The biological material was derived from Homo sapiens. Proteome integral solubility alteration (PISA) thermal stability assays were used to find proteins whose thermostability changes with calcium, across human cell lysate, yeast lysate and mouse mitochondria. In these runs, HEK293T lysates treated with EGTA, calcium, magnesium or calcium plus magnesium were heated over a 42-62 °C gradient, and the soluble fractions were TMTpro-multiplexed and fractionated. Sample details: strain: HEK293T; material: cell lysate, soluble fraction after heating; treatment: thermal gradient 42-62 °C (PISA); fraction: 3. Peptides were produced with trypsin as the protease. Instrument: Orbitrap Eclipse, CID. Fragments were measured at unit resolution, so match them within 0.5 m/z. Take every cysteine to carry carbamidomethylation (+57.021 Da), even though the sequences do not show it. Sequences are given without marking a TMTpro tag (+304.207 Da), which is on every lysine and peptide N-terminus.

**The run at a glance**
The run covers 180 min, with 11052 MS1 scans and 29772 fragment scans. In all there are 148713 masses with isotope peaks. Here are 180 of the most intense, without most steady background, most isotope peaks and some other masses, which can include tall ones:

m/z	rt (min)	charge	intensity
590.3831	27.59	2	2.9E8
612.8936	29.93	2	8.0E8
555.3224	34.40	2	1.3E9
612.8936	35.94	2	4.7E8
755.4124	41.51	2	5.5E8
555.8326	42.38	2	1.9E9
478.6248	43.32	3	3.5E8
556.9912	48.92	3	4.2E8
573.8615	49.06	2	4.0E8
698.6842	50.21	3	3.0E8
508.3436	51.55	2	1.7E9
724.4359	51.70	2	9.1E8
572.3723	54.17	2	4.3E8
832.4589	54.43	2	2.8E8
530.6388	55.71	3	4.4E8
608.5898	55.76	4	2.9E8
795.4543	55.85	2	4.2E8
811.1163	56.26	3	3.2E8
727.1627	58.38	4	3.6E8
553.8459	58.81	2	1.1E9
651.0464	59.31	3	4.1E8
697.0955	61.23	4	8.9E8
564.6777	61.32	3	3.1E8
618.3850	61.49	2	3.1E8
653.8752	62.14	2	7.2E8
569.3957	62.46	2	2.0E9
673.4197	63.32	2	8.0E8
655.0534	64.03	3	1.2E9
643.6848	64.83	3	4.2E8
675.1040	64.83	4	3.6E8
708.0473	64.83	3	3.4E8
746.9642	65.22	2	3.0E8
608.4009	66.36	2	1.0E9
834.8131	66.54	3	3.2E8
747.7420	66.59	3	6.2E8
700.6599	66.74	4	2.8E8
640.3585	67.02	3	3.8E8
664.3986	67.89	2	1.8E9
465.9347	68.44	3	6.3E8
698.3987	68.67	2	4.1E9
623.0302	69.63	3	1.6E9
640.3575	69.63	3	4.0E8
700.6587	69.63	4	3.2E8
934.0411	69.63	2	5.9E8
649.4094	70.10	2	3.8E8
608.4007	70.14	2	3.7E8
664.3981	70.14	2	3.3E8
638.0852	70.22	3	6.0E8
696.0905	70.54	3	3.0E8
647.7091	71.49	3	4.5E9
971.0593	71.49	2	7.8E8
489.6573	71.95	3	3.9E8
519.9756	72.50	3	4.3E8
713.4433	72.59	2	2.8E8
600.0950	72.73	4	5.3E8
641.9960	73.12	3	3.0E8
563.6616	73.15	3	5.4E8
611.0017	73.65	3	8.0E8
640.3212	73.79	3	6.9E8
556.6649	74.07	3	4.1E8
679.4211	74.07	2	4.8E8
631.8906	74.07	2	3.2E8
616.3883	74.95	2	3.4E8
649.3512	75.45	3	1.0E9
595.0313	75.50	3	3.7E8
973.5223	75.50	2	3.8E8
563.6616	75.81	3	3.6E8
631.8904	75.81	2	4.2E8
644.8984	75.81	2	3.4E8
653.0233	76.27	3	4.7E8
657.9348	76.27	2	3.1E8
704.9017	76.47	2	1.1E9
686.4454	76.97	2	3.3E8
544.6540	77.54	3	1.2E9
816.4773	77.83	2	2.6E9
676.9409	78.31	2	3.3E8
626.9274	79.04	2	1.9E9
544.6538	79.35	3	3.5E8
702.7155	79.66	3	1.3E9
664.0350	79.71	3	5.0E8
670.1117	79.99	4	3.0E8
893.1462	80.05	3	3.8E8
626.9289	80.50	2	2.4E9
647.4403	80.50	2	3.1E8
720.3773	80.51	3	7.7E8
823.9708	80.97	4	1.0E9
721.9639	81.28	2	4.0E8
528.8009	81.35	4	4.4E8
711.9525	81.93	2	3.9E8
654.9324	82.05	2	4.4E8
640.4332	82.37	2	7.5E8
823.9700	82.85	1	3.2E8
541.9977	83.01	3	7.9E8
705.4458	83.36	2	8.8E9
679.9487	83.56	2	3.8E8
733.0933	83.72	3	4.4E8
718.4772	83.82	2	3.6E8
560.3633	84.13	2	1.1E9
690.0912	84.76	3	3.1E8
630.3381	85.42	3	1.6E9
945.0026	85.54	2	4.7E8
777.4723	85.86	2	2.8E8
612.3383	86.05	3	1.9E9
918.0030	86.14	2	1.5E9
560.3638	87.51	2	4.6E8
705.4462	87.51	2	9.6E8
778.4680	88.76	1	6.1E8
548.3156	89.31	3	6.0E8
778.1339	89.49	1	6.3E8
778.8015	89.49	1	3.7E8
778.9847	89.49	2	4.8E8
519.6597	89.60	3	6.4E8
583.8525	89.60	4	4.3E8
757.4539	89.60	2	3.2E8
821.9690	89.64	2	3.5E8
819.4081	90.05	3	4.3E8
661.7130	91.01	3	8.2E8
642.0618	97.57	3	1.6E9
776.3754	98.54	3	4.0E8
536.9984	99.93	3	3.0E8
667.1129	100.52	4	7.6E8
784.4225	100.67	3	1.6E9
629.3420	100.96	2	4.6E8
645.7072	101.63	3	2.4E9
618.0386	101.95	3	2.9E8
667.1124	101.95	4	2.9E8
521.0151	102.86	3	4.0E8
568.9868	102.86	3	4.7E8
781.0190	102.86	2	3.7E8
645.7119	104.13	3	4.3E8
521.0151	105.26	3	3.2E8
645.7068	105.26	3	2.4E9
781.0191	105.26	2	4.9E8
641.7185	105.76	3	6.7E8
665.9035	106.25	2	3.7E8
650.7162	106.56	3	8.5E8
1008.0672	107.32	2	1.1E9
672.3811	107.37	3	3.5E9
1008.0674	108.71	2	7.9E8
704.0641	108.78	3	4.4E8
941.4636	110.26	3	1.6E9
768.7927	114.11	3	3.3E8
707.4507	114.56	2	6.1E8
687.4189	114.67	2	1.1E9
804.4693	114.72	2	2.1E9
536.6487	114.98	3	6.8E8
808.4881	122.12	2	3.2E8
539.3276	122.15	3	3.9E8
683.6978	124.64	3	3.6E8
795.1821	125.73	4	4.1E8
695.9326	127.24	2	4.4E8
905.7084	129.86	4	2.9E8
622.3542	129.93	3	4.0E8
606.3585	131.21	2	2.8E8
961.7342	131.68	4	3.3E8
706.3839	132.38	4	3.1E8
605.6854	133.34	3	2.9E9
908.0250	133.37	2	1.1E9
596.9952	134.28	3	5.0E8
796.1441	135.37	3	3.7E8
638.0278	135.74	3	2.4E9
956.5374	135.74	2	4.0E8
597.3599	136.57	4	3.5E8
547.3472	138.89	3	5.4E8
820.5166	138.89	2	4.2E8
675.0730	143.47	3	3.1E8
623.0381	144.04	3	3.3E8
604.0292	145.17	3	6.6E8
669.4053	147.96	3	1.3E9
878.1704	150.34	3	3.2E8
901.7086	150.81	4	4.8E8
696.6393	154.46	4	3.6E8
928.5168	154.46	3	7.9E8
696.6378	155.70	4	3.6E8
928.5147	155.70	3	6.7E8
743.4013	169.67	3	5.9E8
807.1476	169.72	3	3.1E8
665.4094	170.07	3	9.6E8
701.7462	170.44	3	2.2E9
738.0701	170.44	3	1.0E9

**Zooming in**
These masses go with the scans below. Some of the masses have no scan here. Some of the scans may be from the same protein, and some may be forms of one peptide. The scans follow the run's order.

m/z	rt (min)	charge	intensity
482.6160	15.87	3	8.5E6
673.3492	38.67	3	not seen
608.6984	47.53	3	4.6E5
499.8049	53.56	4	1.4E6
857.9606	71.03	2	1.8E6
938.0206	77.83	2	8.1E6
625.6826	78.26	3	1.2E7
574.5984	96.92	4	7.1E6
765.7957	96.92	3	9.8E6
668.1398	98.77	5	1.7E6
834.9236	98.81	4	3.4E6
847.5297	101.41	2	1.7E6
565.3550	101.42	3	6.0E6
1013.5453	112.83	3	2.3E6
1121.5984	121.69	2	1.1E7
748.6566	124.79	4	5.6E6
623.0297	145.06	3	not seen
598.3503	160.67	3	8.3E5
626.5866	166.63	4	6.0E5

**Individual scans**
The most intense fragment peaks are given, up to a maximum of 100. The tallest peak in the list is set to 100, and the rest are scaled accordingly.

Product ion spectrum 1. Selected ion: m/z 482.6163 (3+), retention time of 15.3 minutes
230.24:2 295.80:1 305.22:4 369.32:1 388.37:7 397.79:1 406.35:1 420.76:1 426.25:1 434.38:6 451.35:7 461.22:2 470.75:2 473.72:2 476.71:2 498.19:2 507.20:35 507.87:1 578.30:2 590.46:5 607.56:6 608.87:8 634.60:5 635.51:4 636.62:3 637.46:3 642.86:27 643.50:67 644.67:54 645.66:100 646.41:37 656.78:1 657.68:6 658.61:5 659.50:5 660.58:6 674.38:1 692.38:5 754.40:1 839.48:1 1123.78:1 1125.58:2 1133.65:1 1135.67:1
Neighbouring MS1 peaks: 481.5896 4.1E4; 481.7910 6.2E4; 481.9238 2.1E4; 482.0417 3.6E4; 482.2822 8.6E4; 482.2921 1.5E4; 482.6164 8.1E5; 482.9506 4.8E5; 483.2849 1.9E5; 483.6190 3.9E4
Peaks accounted for: 451.35 y1; 476.71 prec-H2O 3+; 507.20 y7 2+; 578.30 b3; 590.46 y2-NH3; 607.56 y2; 692.38 b5; 839.48 b6
Candidate sequences:
* EGSGGFRK (0.90)

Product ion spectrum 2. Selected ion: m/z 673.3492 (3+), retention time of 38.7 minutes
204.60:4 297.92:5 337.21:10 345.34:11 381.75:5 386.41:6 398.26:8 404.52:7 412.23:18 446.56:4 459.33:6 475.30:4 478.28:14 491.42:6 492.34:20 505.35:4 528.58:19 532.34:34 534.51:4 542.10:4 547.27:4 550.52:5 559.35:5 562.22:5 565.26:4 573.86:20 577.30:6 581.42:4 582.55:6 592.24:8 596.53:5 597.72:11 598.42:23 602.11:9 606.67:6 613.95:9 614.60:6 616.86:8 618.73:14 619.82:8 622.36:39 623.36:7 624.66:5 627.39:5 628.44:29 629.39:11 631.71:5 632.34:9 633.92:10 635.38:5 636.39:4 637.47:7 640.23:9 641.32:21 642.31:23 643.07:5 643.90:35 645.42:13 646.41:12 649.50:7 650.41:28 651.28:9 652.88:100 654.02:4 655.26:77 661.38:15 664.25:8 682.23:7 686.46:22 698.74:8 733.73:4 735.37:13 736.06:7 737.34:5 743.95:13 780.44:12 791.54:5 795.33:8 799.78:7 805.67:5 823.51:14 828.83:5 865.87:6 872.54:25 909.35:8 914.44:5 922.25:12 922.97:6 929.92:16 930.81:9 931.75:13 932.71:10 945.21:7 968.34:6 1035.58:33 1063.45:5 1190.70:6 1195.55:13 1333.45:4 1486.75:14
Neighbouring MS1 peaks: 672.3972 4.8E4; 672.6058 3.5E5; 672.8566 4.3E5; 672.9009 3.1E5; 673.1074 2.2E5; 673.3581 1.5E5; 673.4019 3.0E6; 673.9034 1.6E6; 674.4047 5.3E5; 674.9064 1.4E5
Peaks accounted for: 345.34 y3; 412.23 b5 2+; 459.33 y4; 492.34 b6 2+; 532.34 b2; 573.86 b7 2+; 598.42 y9 2+; 622.36 y5; 623.36 y5 13C; 642.31 b8 2+; 686.46 b4; 735.37 y6; 743.95 y12 2+; 780.44 b10 2+; 823.51 b5; 865.87 b12 2+; 872.54 y7; 1035.58 y8; 1195.55 y9; 1486.75 y12
Candidate sequences:
* VQPGHCYHLYNGLR (0.99)

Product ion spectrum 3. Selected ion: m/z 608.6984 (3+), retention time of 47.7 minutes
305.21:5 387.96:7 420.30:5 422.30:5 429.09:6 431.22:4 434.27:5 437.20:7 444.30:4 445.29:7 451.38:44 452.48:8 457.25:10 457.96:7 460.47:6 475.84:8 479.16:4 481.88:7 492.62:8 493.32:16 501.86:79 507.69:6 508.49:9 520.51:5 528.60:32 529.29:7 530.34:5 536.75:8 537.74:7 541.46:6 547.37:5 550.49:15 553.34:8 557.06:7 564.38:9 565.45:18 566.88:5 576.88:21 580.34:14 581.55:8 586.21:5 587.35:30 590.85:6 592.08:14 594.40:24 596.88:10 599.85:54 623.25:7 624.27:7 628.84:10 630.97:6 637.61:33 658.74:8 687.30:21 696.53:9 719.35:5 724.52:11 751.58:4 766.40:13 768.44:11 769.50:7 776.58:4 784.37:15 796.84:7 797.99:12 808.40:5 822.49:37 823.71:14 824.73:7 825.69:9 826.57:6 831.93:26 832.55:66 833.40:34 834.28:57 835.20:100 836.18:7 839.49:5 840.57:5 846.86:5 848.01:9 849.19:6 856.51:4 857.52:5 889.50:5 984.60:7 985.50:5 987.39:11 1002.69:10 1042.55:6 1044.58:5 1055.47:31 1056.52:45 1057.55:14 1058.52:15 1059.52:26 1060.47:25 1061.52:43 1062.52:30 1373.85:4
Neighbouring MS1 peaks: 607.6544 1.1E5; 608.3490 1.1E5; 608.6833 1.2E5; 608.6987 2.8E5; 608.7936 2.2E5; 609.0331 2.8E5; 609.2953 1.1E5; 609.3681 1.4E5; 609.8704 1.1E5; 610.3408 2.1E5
Peaks accounted for: 444.30 b5 2+; 451.38 y1; 452.48 y1 13C; 501.86 b6 2+; 550.49 y2; 594.40 b8 2+; 637.61 y3; 687.30 b10 2+; 822.49 y5; 1002.69 b6; 1059.52 b7; 1373.85 b10
Candidate sequences:
* RALELDGQSVK (0.98)

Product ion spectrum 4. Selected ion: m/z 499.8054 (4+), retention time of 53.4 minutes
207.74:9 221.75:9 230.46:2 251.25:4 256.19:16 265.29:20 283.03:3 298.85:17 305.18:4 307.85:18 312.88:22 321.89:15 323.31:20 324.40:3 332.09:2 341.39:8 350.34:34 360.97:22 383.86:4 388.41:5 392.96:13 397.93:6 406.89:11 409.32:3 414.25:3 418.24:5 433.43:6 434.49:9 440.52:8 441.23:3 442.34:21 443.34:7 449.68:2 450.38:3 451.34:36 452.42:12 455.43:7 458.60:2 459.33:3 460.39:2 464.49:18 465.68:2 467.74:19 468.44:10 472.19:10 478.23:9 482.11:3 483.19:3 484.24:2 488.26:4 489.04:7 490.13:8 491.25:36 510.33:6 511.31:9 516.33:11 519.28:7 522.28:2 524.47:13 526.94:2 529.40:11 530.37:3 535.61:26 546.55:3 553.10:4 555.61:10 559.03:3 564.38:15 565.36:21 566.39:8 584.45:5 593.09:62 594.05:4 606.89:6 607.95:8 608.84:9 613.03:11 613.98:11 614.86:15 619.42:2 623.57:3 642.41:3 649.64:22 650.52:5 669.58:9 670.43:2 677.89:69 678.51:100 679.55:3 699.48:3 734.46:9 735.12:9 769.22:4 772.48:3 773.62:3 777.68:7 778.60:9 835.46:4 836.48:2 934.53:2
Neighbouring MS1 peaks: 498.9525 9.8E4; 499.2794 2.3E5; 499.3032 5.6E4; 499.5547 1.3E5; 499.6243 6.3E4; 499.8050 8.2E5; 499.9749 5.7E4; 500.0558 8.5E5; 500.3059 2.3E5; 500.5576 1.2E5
Peaks accounted for: 221.75 b1 2+; 321.89 b3 2+; 414.25 a1; 442.34 b1; 451.34 y1; 452.42 y1 13C; 491.25 b6-H2O 2+ or b6-NH3 2+; 642.41 b3; 677.89 y6 2+
Candidate sequences:
* HLSENIKDK (0.90)

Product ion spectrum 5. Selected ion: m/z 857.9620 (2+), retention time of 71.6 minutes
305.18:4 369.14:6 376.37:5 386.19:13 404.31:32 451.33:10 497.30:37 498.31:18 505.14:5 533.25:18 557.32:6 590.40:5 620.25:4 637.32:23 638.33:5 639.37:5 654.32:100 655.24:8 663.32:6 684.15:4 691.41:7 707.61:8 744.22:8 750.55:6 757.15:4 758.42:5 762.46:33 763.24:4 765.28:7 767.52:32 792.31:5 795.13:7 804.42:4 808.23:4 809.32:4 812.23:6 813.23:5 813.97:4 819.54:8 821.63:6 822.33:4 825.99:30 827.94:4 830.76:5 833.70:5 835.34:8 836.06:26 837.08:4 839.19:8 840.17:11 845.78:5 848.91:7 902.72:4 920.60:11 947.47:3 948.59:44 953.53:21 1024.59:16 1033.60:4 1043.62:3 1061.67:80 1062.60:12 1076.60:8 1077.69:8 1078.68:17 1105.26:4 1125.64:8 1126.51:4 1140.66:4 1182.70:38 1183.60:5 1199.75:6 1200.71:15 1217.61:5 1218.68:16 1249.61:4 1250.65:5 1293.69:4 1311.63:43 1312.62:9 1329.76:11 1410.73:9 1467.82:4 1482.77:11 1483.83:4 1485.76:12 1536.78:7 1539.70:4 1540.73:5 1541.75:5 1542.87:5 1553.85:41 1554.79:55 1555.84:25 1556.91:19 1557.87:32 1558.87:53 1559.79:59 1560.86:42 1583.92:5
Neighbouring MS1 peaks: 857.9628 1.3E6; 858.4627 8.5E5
Peaks accounted for: 369.14 y4-NH3; 376.37 a1; 386.19 y4; 404.31 b1; 533.25 b2; 557.32 y6; 590.40 b3; 637.32 y7-NH3; 638.33 y7-NH3 13C; 654.32 y7; 655.24 y7 13C; 691.41 b4; 762.46 b5; 767.52 y8; 920.60 a6; 948.59 b6; 953.53 y9; 1024.59 y10; 1033.60 a7; 1043.62 b7-H2O; 1061.67 b7; 1062.60 b7 13C; 1125.64 y11; 1126.51 y11 13C; 1140.66 b8-H2O; 1182.70 y12; 1183.60 y12 13C; 1293.69 y13-H2O; 1311.63 y13; 1312.62 y13 13C; 1329.76 b10; 1483.83 b12; 1540.73 b13; 1541.75 b13 13C
Candidate sequences:
* VEGTAWLPGNPGGR (0.99)

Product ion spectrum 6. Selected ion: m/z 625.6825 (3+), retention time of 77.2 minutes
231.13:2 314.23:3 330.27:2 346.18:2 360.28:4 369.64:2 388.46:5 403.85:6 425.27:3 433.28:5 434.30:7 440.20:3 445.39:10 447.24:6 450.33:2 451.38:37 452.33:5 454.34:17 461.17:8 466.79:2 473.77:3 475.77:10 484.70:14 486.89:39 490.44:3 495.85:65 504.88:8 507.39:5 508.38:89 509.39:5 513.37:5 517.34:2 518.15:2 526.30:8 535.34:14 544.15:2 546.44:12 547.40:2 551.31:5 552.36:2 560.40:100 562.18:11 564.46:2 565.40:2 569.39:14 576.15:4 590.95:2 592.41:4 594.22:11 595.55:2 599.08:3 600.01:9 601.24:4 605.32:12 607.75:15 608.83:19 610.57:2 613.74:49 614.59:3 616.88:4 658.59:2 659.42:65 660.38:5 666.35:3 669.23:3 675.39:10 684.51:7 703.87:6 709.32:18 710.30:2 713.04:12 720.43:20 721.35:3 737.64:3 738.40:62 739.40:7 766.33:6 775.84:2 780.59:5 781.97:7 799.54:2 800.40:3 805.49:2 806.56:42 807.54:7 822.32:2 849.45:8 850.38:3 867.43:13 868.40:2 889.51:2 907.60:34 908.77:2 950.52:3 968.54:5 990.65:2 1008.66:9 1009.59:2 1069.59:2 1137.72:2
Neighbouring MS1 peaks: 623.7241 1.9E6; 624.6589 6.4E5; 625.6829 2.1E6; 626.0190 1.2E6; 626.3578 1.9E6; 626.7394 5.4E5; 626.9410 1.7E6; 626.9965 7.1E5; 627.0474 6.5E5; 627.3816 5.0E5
Peaks accounted for: 433.28 b1; 445.39 b5-H2O 2+; 451.38 y1; 452.33 y1 13C; 454.34 b5 2+; 475.77 y6-H2O 2+; 484.70 y6 2+; 495.85 b6-H2O 2+; 504.88 b6 2+; 508.38 y2; 509.39 y2 13C; 526.30 y7-H2O 2+; 535.34 y7 2+; 546.44 b2; 547.40 b2 13C; 560.40 b7-H2O 2+; 569.39 b7 2+; 600.01 y8-H2O 2+; 605.32 y3-H2O; 608.83 y8 2+; 659.42 b3; 660.38 b3 13C; 675.39 b9-H2O 2+; 713.04 b10 2+ or y10-H2O 2+; 720.43 y4-H2O; 721.35 y4-H2O 13C; 738.40 y4; 739.40 y4 13C; 806.56 b4; 807.54 b4 13C; 849.45 y5-H2O; 850.38 y5-H2O 13C; 867.43 y5; 868.40 y5 13C; 907.60 b5; 908.77 b5 13C; 950.52 y6-H2O; 968.54 y6; 990.65 b6-H2O; 1008.66 b6; 1009.59 b6 13C; 1069.59 y7; 1137.72 b7
Candidate sequences:
* QLIFTTEDN[+0.9840]GK (0.95)

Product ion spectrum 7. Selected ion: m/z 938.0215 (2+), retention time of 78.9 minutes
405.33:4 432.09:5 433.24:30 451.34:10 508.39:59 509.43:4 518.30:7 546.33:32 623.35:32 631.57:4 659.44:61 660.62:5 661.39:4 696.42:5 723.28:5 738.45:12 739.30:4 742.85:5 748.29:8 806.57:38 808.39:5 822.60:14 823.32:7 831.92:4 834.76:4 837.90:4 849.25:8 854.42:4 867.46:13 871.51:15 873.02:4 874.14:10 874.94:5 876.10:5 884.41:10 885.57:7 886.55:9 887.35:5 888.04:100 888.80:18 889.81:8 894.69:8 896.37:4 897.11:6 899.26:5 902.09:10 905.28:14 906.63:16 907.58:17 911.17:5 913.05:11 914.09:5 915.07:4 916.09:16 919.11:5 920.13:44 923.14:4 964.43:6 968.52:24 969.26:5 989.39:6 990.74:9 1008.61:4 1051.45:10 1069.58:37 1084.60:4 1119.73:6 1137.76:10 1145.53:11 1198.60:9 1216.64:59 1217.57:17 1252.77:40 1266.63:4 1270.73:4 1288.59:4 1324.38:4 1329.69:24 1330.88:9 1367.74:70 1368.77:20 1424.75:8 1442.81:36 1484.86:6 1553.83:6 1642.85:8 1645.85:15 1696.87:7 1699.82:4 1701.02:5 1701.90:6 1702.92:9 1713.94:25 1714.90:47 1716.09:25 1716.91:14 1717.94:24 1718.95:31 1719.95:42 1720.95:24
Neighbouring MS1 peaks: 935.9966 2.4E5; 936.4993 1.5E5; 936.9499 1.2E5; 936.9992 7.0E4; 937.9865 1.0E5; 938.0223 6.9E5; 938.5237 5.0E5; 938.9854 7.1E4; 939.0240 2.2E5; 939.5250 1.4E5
Same neutral mass as scan 6, at another charge, but 2 min later. Recurring here: scan 6's b6, b7, y1, y2, y4, y5, y6 and y7.
Peaks accounted for: 405.33 a1; 433.24 b1; 451.34 y1; 508.39 y2; 509.43 y2 13C; 518.30 a2; 546.33 b2; 623.35 y3; 631.57 a3; 659.44 b3; 660.62 b3 13C; 738.45 y4; 739.30 y4 13C; 806.57 b4; 867.46 y5; 907.58 b5; 968.52 y6; 1008.61 b6; 1069.58 y7; 1119.73 b7-H2O; 1137.76 b7; 1198.60 y8-H2O; 1216.64 y8; 1217.57 y8 13C; 1252.77 b8; 1329.69 y9; 1330.88 y9 13C; 1367.74 b9; 1368.77 b9 13C; 1442.81 y10
Candidate sequences:
* QLIFTTEDN[+0.9840]GK (0.99)

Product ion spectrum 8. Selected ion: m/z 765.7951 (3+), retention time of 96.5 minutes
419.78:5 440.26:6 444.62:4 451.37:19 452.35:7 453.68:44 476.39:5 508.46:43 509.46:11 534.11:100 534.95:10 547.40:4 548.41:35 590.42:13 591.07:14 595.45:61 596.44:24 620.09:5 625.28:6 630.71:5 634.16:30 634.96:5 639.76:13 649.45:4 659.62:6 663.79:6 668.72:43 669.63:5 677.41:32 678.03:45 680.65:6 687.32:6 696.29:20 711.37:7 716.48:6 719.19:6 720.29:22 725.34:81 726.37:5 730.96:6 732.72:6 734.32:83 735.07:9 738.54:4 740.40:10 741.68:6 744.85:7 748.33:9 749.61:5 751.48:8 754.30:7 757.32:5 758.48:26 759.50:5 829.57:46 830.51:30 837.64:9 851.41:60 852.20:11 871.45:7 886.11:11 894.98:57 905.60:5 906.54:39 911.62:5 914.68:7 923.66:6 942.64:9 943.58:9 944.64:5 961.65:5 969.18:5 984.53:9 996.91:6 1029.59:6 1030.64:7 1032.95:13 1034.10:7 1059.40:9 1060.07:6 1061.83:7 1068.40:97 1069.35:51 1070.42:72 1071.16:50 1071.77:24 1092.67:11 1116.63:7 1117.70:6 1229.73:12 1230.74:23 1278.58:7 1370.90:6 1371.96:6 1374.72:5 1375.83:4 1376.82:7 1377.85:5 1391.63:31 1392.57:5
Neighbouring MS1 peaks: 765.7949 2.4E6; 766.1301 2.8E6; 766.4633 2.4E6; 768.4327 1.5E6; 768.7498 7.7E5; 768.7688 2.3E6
Peaks accounted for: 451.37 y1; 452.35 y1 13C; 508.46 y2; 509.46 y2 13C; 534.11 b4 2+; 590.42 b5 2+; 595.45 y3; 596.44 y3 13C; 634.16 b6 2+; 668.72 b7-H2O 2+; 677.41 b7 2+; 734.32 b8 2+; 740.40 y4-H2O; 758.48 y4; 759.50 y4 13C; 829.57 y5; 830.51 y5 13C; 851.41 b10 2+; 894.98 b11 2+; 942.64 y6; 1029.59 y7; 1116.63 y8; 1117.70 y8 13C; 1229.73 y9
Candidate sequences:
* TKLDLSSLAYSGK (0.99)

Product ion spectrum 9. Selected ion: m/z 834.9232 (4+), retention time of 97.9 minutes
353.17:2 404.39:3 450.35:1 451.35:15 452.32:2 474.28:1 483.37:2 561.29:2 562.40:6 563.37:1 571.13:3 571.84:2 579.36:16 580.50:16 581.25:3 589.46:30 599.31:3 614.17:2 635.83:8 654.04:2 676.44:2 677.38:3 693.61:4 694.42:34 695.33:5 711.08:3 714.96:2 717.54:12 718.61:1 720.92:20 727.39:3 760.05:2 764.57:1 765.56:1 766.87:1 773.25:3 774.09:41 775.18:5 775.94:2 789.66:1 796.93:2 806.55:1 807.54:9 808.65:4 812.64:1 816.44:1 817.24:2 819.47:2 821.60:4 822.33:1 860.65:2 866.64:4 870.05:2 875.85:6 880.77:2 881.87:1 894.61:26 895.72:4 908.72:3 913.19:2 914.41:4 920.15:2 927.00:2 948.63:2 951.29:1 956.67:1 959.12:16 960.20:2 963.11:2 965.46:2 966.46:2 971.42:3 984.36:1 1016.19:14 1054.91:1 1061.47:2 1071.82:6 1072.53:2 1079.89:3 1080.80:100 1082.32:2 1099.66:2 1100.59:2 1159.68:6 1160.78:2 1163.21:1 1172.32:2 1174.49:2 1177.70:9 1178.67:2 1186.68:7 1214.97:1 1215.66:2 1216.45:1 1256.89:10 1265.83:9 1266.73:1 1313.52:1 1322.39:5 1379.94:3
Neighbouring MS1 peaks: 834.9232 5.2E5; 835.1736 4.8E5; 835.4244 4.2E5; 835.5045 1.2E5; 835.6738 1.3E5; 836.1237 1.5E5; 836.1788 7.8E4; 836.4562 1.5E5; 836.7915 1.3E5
Peaks accounted for: 404.39 y4 2+; 451.35 y1; 452.32 y1 13C; 562.40 y2-NH3; 563.37 y2-NH3 13C; 579.36 y2; 589.46 y8 2+; 635.83 b8 2+; 654.04 y9 2+; 676.44 y3-H2O; 677.38 y3-NH3; 694.42 y3; 695.33 y3 13C; 711.08 y10 2+; 717.54 b9 2+; 774.09 b10 2+; 807.54 y4; 808.65 y4 13C; 821.60 b11-H2O 2+; 894.61 b12 2+; 908.72 y5; 959.12 b13 2+; 965.46 y6; 966.46 y6 13C; 1016.19 b14 2+; 1080.80 b15 2+; 1159.68 y8-H2O; 1160.78 y8-H2O 13C; 1177.70 y8; 1178.67 y8 13C; 1186.68 b17 2+; 1256.89 b19-H2O 2+; 1265.83 b19 2+; 1322.39 b20 2+
Candidate sequences:
* SYIDRDSEYLLQENEPDGTLDQK (0.99)

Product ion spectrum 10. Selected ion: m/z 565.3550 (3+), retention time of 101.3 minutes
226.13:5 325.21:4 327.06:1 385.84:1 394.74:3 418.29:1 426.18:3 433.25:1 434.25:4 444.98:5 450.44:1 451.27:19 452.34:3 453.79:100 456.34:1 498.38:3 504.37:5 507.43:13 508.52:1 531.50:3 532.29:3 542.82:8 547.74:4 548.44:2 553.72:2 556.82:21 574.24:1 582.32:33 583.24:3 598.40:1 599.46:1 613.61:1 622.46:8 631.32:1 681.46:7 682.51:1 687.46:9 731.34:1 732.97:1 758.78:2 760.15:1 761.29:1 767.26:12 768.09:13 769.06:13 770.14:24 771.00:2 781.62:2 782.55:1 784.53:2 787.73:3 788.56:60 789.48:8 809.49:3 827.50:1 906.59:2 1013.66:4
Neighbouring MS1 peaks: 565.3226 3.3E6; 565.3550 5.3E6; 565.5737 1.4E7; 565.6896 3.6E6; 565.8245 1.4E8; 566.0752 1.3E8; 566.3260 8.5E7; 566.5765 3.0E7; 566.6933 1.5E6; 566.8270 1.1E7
Peaks accounted for: 226.13 y1 2+; 394.74 b5 2+; 451.27 y1; 452.34 y1 13C; 453.79 y5 2+; 498.38 b7-H2O 2+; 504.37 y6 2+; 507.43 b7 2+; 556.82 b8 2+; 582.32 y2; 583.24 y2 13C; 622.46 b9 2+; 681.46 y3; 682.51 y3 13C; 687.46 b4; 788.56 b5; 789.48 b5 13C; 809.49 y4; 906.59 y5; 1013.66 b7
Candidate sequences:
* LVGITPQVMK (0.99)

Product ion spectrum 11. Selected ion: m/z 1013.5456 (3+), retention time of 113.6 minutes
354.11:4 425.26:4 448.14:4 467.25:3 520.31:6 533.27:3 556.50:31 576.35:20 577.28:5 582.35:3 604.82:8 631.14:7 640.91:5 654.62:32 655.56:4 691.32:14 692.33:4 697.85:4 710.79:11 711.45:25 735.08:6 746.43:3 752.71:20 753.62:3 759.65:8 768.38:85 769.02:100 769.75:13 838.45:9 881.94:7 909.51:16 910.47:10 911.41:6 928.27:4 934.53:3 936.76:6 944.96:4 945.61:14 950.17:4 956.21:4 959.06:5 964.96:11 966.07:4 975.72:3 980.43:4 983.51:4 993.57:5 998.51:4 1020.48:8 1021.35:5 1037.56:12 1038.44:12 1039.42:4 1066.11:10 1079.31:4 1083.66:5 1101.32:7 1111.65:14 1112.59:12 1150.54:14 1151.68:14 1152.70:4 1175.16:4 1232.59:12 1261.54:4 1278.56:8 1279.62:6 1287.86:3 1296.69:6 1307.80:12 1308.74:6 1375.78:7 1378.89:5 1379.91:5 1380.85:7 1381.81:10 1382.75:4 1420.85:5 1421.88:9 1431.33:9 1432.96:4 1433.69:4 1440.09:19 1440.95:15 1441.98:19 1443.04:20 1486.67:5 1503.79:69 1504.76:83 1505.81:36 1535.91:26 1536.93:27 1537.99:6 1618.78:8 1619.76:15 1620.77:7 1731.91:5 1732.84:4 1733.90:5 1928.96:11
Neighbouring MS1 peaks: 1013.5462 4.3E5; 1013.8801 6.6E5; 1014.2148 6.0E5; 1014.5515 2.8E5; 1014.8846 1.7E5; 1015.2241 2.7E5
Peaks accounted for: 556.50 b5 2+; 576.35 y4; 577.28 y4 13C; 604.82 b6 2+; 654.62 b7 2+; 691.32 y5; 692.33 y5 13C; 752.71 y12 2+; 759.65 b9-H2O 2+; 768.38 b9 2+; 838.45 y6; 909.51 y7; 910.47 y7 13C; 944.96 b12 2+; 964.96 y16 2+; 1037.56 y8; 1083.66 a5; 1101.32 b15 2+; 1111.65 b5; 1112.59 b5 13C; 1150.54 y9; 1151.68 y20 2+; 1232.59 b17 2+; 1278.56 y10; 1279.62 y10 13C; 1307.80 b7; 1308.74 b7 13C; 1420.85 b8; 1432.96 b20 2+; 1503.79 y12; 1535.91 b9; 1536.93 b9 13C; 1618.78 y13; 1731.91 y14; 1732.84 y14 13C
Candidate sequences:
* KGTSEPVLDPQQIQAFDQLCR (0.99)

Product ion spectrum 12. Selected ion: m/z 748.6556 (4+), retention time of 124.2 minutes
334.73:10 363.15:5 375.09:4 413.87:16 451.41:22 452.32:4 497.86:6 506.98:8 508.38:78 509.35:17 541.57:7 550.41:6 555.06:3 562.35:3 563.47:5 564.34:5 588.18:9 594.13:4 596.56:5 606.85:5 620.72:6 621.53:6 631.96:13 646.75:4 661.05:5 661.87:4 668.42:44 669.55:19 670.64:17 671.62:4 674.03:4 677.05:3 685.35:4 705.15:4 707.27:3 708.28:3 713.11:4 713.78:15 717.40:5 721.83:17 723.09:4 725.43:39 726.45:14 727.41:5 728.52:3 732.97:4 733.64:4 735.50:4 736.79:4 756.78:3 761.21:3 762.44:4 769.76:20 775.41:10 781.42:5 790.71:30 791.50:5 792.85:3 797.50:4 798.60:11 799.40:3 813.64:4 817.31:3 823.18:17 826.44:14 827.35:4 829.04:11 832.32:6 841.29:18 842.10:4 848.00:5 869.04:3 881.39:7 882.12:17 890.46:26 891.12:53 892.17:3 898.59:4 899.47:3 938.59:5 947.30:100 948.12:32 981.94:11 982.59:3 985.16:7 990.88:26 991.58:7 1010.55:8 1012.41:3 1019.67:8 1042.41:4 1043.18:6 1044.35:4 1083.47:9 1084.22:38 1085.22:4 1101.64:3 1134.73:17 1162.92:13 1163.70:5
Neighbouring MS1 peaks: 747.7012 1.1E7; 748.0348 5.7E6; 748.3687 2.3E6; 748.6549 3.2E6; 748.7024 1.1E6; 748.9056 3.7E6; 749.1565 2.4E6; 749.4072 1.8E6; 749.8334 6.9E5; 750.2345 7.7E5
Peaks accounted for: 334.73 y3 2+; 413.87 y5 2+; 451.41 y1; 452.32 y1 13C; 506.98 y7 2+; 508.38 y2; 509.35 y2 13C; 668.42 y3; 669.55 y3 13C; 725.43 y4; 726.45 y4 13C; 790.71 b11 2+; 826.44 y5; 827.35 y5 13C; 841.29 b12 2+; 890.46 b13 2+; 947.30 b14 2+; 990.88 b15 2+; 1083.47 b17 2+; 1101.64 b7; 1162.92 b19 2+
Candidate sequences:
* ELVNLIDNHQVTVISGETGCGK (0.99)

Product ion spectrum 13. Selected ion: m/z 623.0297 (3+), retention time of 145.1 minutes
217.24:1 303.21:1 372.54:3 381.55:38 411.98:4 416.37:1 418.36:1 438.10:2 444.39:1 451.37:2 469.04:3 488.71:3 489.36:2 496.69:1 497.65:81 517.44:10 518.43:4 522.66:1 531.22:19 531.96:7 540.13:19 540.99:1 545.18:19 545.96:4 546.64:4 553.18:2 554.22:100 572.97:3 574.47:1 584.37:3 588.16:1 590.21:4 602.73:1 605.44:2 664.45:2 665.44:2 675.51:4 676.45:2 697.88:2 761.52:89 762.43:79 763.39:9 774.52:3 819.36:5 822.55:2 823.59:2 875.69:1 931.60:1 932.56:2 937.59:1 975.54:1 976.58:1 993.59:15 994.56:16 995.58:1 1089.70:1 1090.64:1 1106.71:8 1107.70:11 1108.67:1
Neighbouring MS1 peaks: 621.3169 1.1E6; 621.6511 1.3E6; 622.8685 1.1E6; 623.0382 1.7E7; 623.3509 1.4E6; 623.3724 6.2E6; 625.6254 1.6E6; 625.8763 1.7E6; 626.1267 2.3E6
Peaks accounted for: 381.55 y6 2+; 497.65 b7 2+; 517.44 b2 or y4; 545.18 b8-H2O 2+; 554.22 b8 2+; 664.45 y5; 675.51 b4; 676.45 b4 13C; 761.52 y6; 822.55 b5; 931.60 y8; 993.59 b7; 1106.71 b8
Candidate sequences:
* IVTGFNGIPFTIQR (0.99)

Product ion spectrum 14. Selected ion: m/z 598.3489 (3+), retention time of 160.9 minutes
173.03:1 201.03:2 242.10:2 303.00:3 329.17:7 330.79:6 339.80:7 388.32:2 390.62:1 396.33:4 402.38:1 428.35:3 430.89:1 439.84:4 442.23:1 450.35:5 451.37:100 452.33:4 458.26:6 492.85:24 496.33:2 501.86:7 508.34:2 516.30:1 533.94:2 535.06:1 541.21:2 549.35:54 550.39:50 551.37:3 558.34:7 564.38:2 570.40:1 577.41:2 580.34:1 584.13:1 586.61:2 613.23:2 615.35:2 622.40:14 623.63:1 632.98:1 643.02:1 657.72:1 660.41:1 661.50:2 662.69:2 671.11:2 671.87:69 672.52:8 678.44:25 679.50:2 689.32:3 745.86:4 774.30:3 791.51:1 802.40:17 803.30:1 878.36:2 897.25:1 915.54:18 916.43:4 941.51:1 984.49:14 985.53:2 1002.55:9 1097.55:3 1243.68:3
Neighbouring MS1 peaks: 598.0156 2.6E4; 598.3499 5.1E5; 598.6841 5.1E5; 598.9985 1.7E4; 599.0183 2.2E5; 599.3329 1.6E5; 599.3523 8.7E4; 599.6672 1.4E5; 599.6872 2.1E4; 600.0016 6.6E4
Peaks accounted for: 339.80 y3 2+; 451.37 y1; 452.33 y1 13C; 549.35 b2 or y8 2+; 558.34 b8 2+; 622.40 b9 2+; 661.50 y3-NH3; 671.87 b10 2+; 678.44 y3; 679.50 y3 13C; 1243.68 b9
Candidate sequences:
* MLFASGGFQVK (0.65)

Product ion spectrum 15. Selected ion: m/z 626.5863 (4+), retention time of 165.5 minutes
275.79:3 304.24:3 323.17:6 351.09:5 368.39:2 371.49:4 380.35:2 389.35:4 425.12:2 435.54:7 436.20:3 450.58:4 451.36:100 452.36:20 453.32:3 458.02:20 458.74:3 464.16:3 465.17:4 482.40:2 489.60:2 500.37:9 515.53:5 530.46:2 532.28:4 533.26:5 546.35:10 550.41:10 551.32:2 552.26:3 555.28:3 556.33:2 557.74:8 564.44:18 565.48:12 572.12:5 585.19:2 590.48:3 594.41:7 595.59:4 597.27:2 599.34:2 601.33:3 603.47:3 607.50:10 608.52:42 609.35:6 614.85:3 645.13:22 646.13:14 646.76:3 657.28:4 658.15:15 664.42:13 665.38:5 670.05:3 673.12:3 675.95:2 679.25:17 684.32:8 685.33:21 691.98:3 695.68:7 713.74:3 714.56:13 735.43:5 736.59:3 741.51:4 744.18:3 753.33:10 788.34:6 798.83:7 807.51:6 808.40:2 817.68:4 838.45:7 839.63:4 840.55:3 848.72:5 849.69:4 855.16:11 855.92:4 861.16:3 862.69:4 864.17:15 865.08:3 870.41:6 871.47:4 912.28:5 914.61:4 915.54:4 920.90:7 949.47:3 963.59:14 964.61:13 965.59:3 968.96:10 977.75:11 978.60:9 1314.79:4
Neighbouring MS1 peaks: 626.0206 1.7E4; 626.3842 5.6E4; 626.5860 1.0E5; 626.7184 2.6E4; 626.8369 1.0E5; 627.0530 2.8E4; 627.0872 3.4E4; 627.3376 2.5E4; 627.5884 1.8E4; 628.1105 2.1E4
Peaks accounted for: 451.36 y1; 452.36 y1 13C; 500.37 b6 2+; 550.41 y2; 551.32 y2 13C; 555.28 b2; 607.50 y3; 608.52 b8 2+; 645.13 y10 2+; 664.42 y4; 665.38 y4 13C; 684.32 b3; 741.51 b4; 753.33 y12 2+; 855.16 b13-H2O 2+; 864.17 b13 2+; 870.41 b5; 871.47 b5 13C; 977.75 b16 2+
Candidate sequences:
* SYEGEEDTPMGLLLGGVK (0.99)

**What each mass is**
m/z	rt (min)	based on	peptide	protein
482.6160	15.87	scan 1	EGSGGFRK	TSNAX
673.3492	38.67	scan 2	VQPGHCYHLYNGLR	DHX36
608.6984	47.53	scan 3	RALELDGQSVK	STUB1
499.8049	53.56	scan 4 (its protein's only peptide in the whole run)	HLSENIKDK	DYNLT2B (rests on one peptide)
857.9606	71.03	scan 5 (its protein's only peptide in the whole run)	VEGTAWLPGNPGGR	ATXN1 (rests on one peptide)
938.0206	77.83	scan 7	QLIFTTEDN[+0.9840]GK	TSNAX
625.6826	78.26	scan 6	QLIFTTEDN[+0.9840]GK	TSNAX
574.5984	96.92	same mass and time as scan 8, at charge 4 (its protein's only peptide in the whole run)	TKLDLSSLAYSGK	FXN (rests on one peptide)
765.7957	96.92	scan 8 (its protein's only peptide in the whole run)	TKLDLSSLAYSGK	FXN (rests on one peptide)
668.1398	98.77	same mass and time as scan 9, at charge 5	SYIDRDSEYLLQENEPDGTLDQK	DHX36
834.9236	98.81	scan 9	SYIDRDSEYLLQENEPDGTLDQK	DHX36
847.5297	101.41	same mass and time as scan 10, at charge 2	LVGITPQVMK	VPS8
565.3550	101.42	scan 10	LVGITPQVMK	VPS8
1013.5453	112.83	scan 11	KGTSEPVLDPQQIQAFDQLCR	VPS8
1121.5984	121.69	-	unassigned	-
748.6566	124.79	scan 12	ELVNLIDNHQVTVISGETGCGK	DHX36
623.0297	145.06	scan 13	IVTGFNGIPFTIQR	PPP4R2
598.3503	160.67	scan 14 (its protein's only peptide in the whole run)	MLFASGGFQVK (uncertain)	CRYL1, if the peptide is right (rests on one peptide)
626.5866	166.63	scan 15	SYEGEEDTPMGLLLGGVK	USP47

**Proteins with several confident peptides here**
- Scans 1, 6 and 7: 2 peptides of Translin-associated protein X (TSNAX, Q99598). These scans cover residues 5-12 and 151-161 of its 290 residues.
- Scans 2, 9 and 12: 3 peptides of ATP-dependent DNA/RNA helicase DHX36 (DHX36, Q9H2U1). These scans cover residues 161-183, 215-236 and 606-619 of its 1008 residues.
- Scans 10 and 11: 2 peptides of Vacuolar protein sorting-associated protein 8 homolog (VPS8, Q8N3P4). These scans cover residues 628-637 and 1352-1372 of its 1428 residues.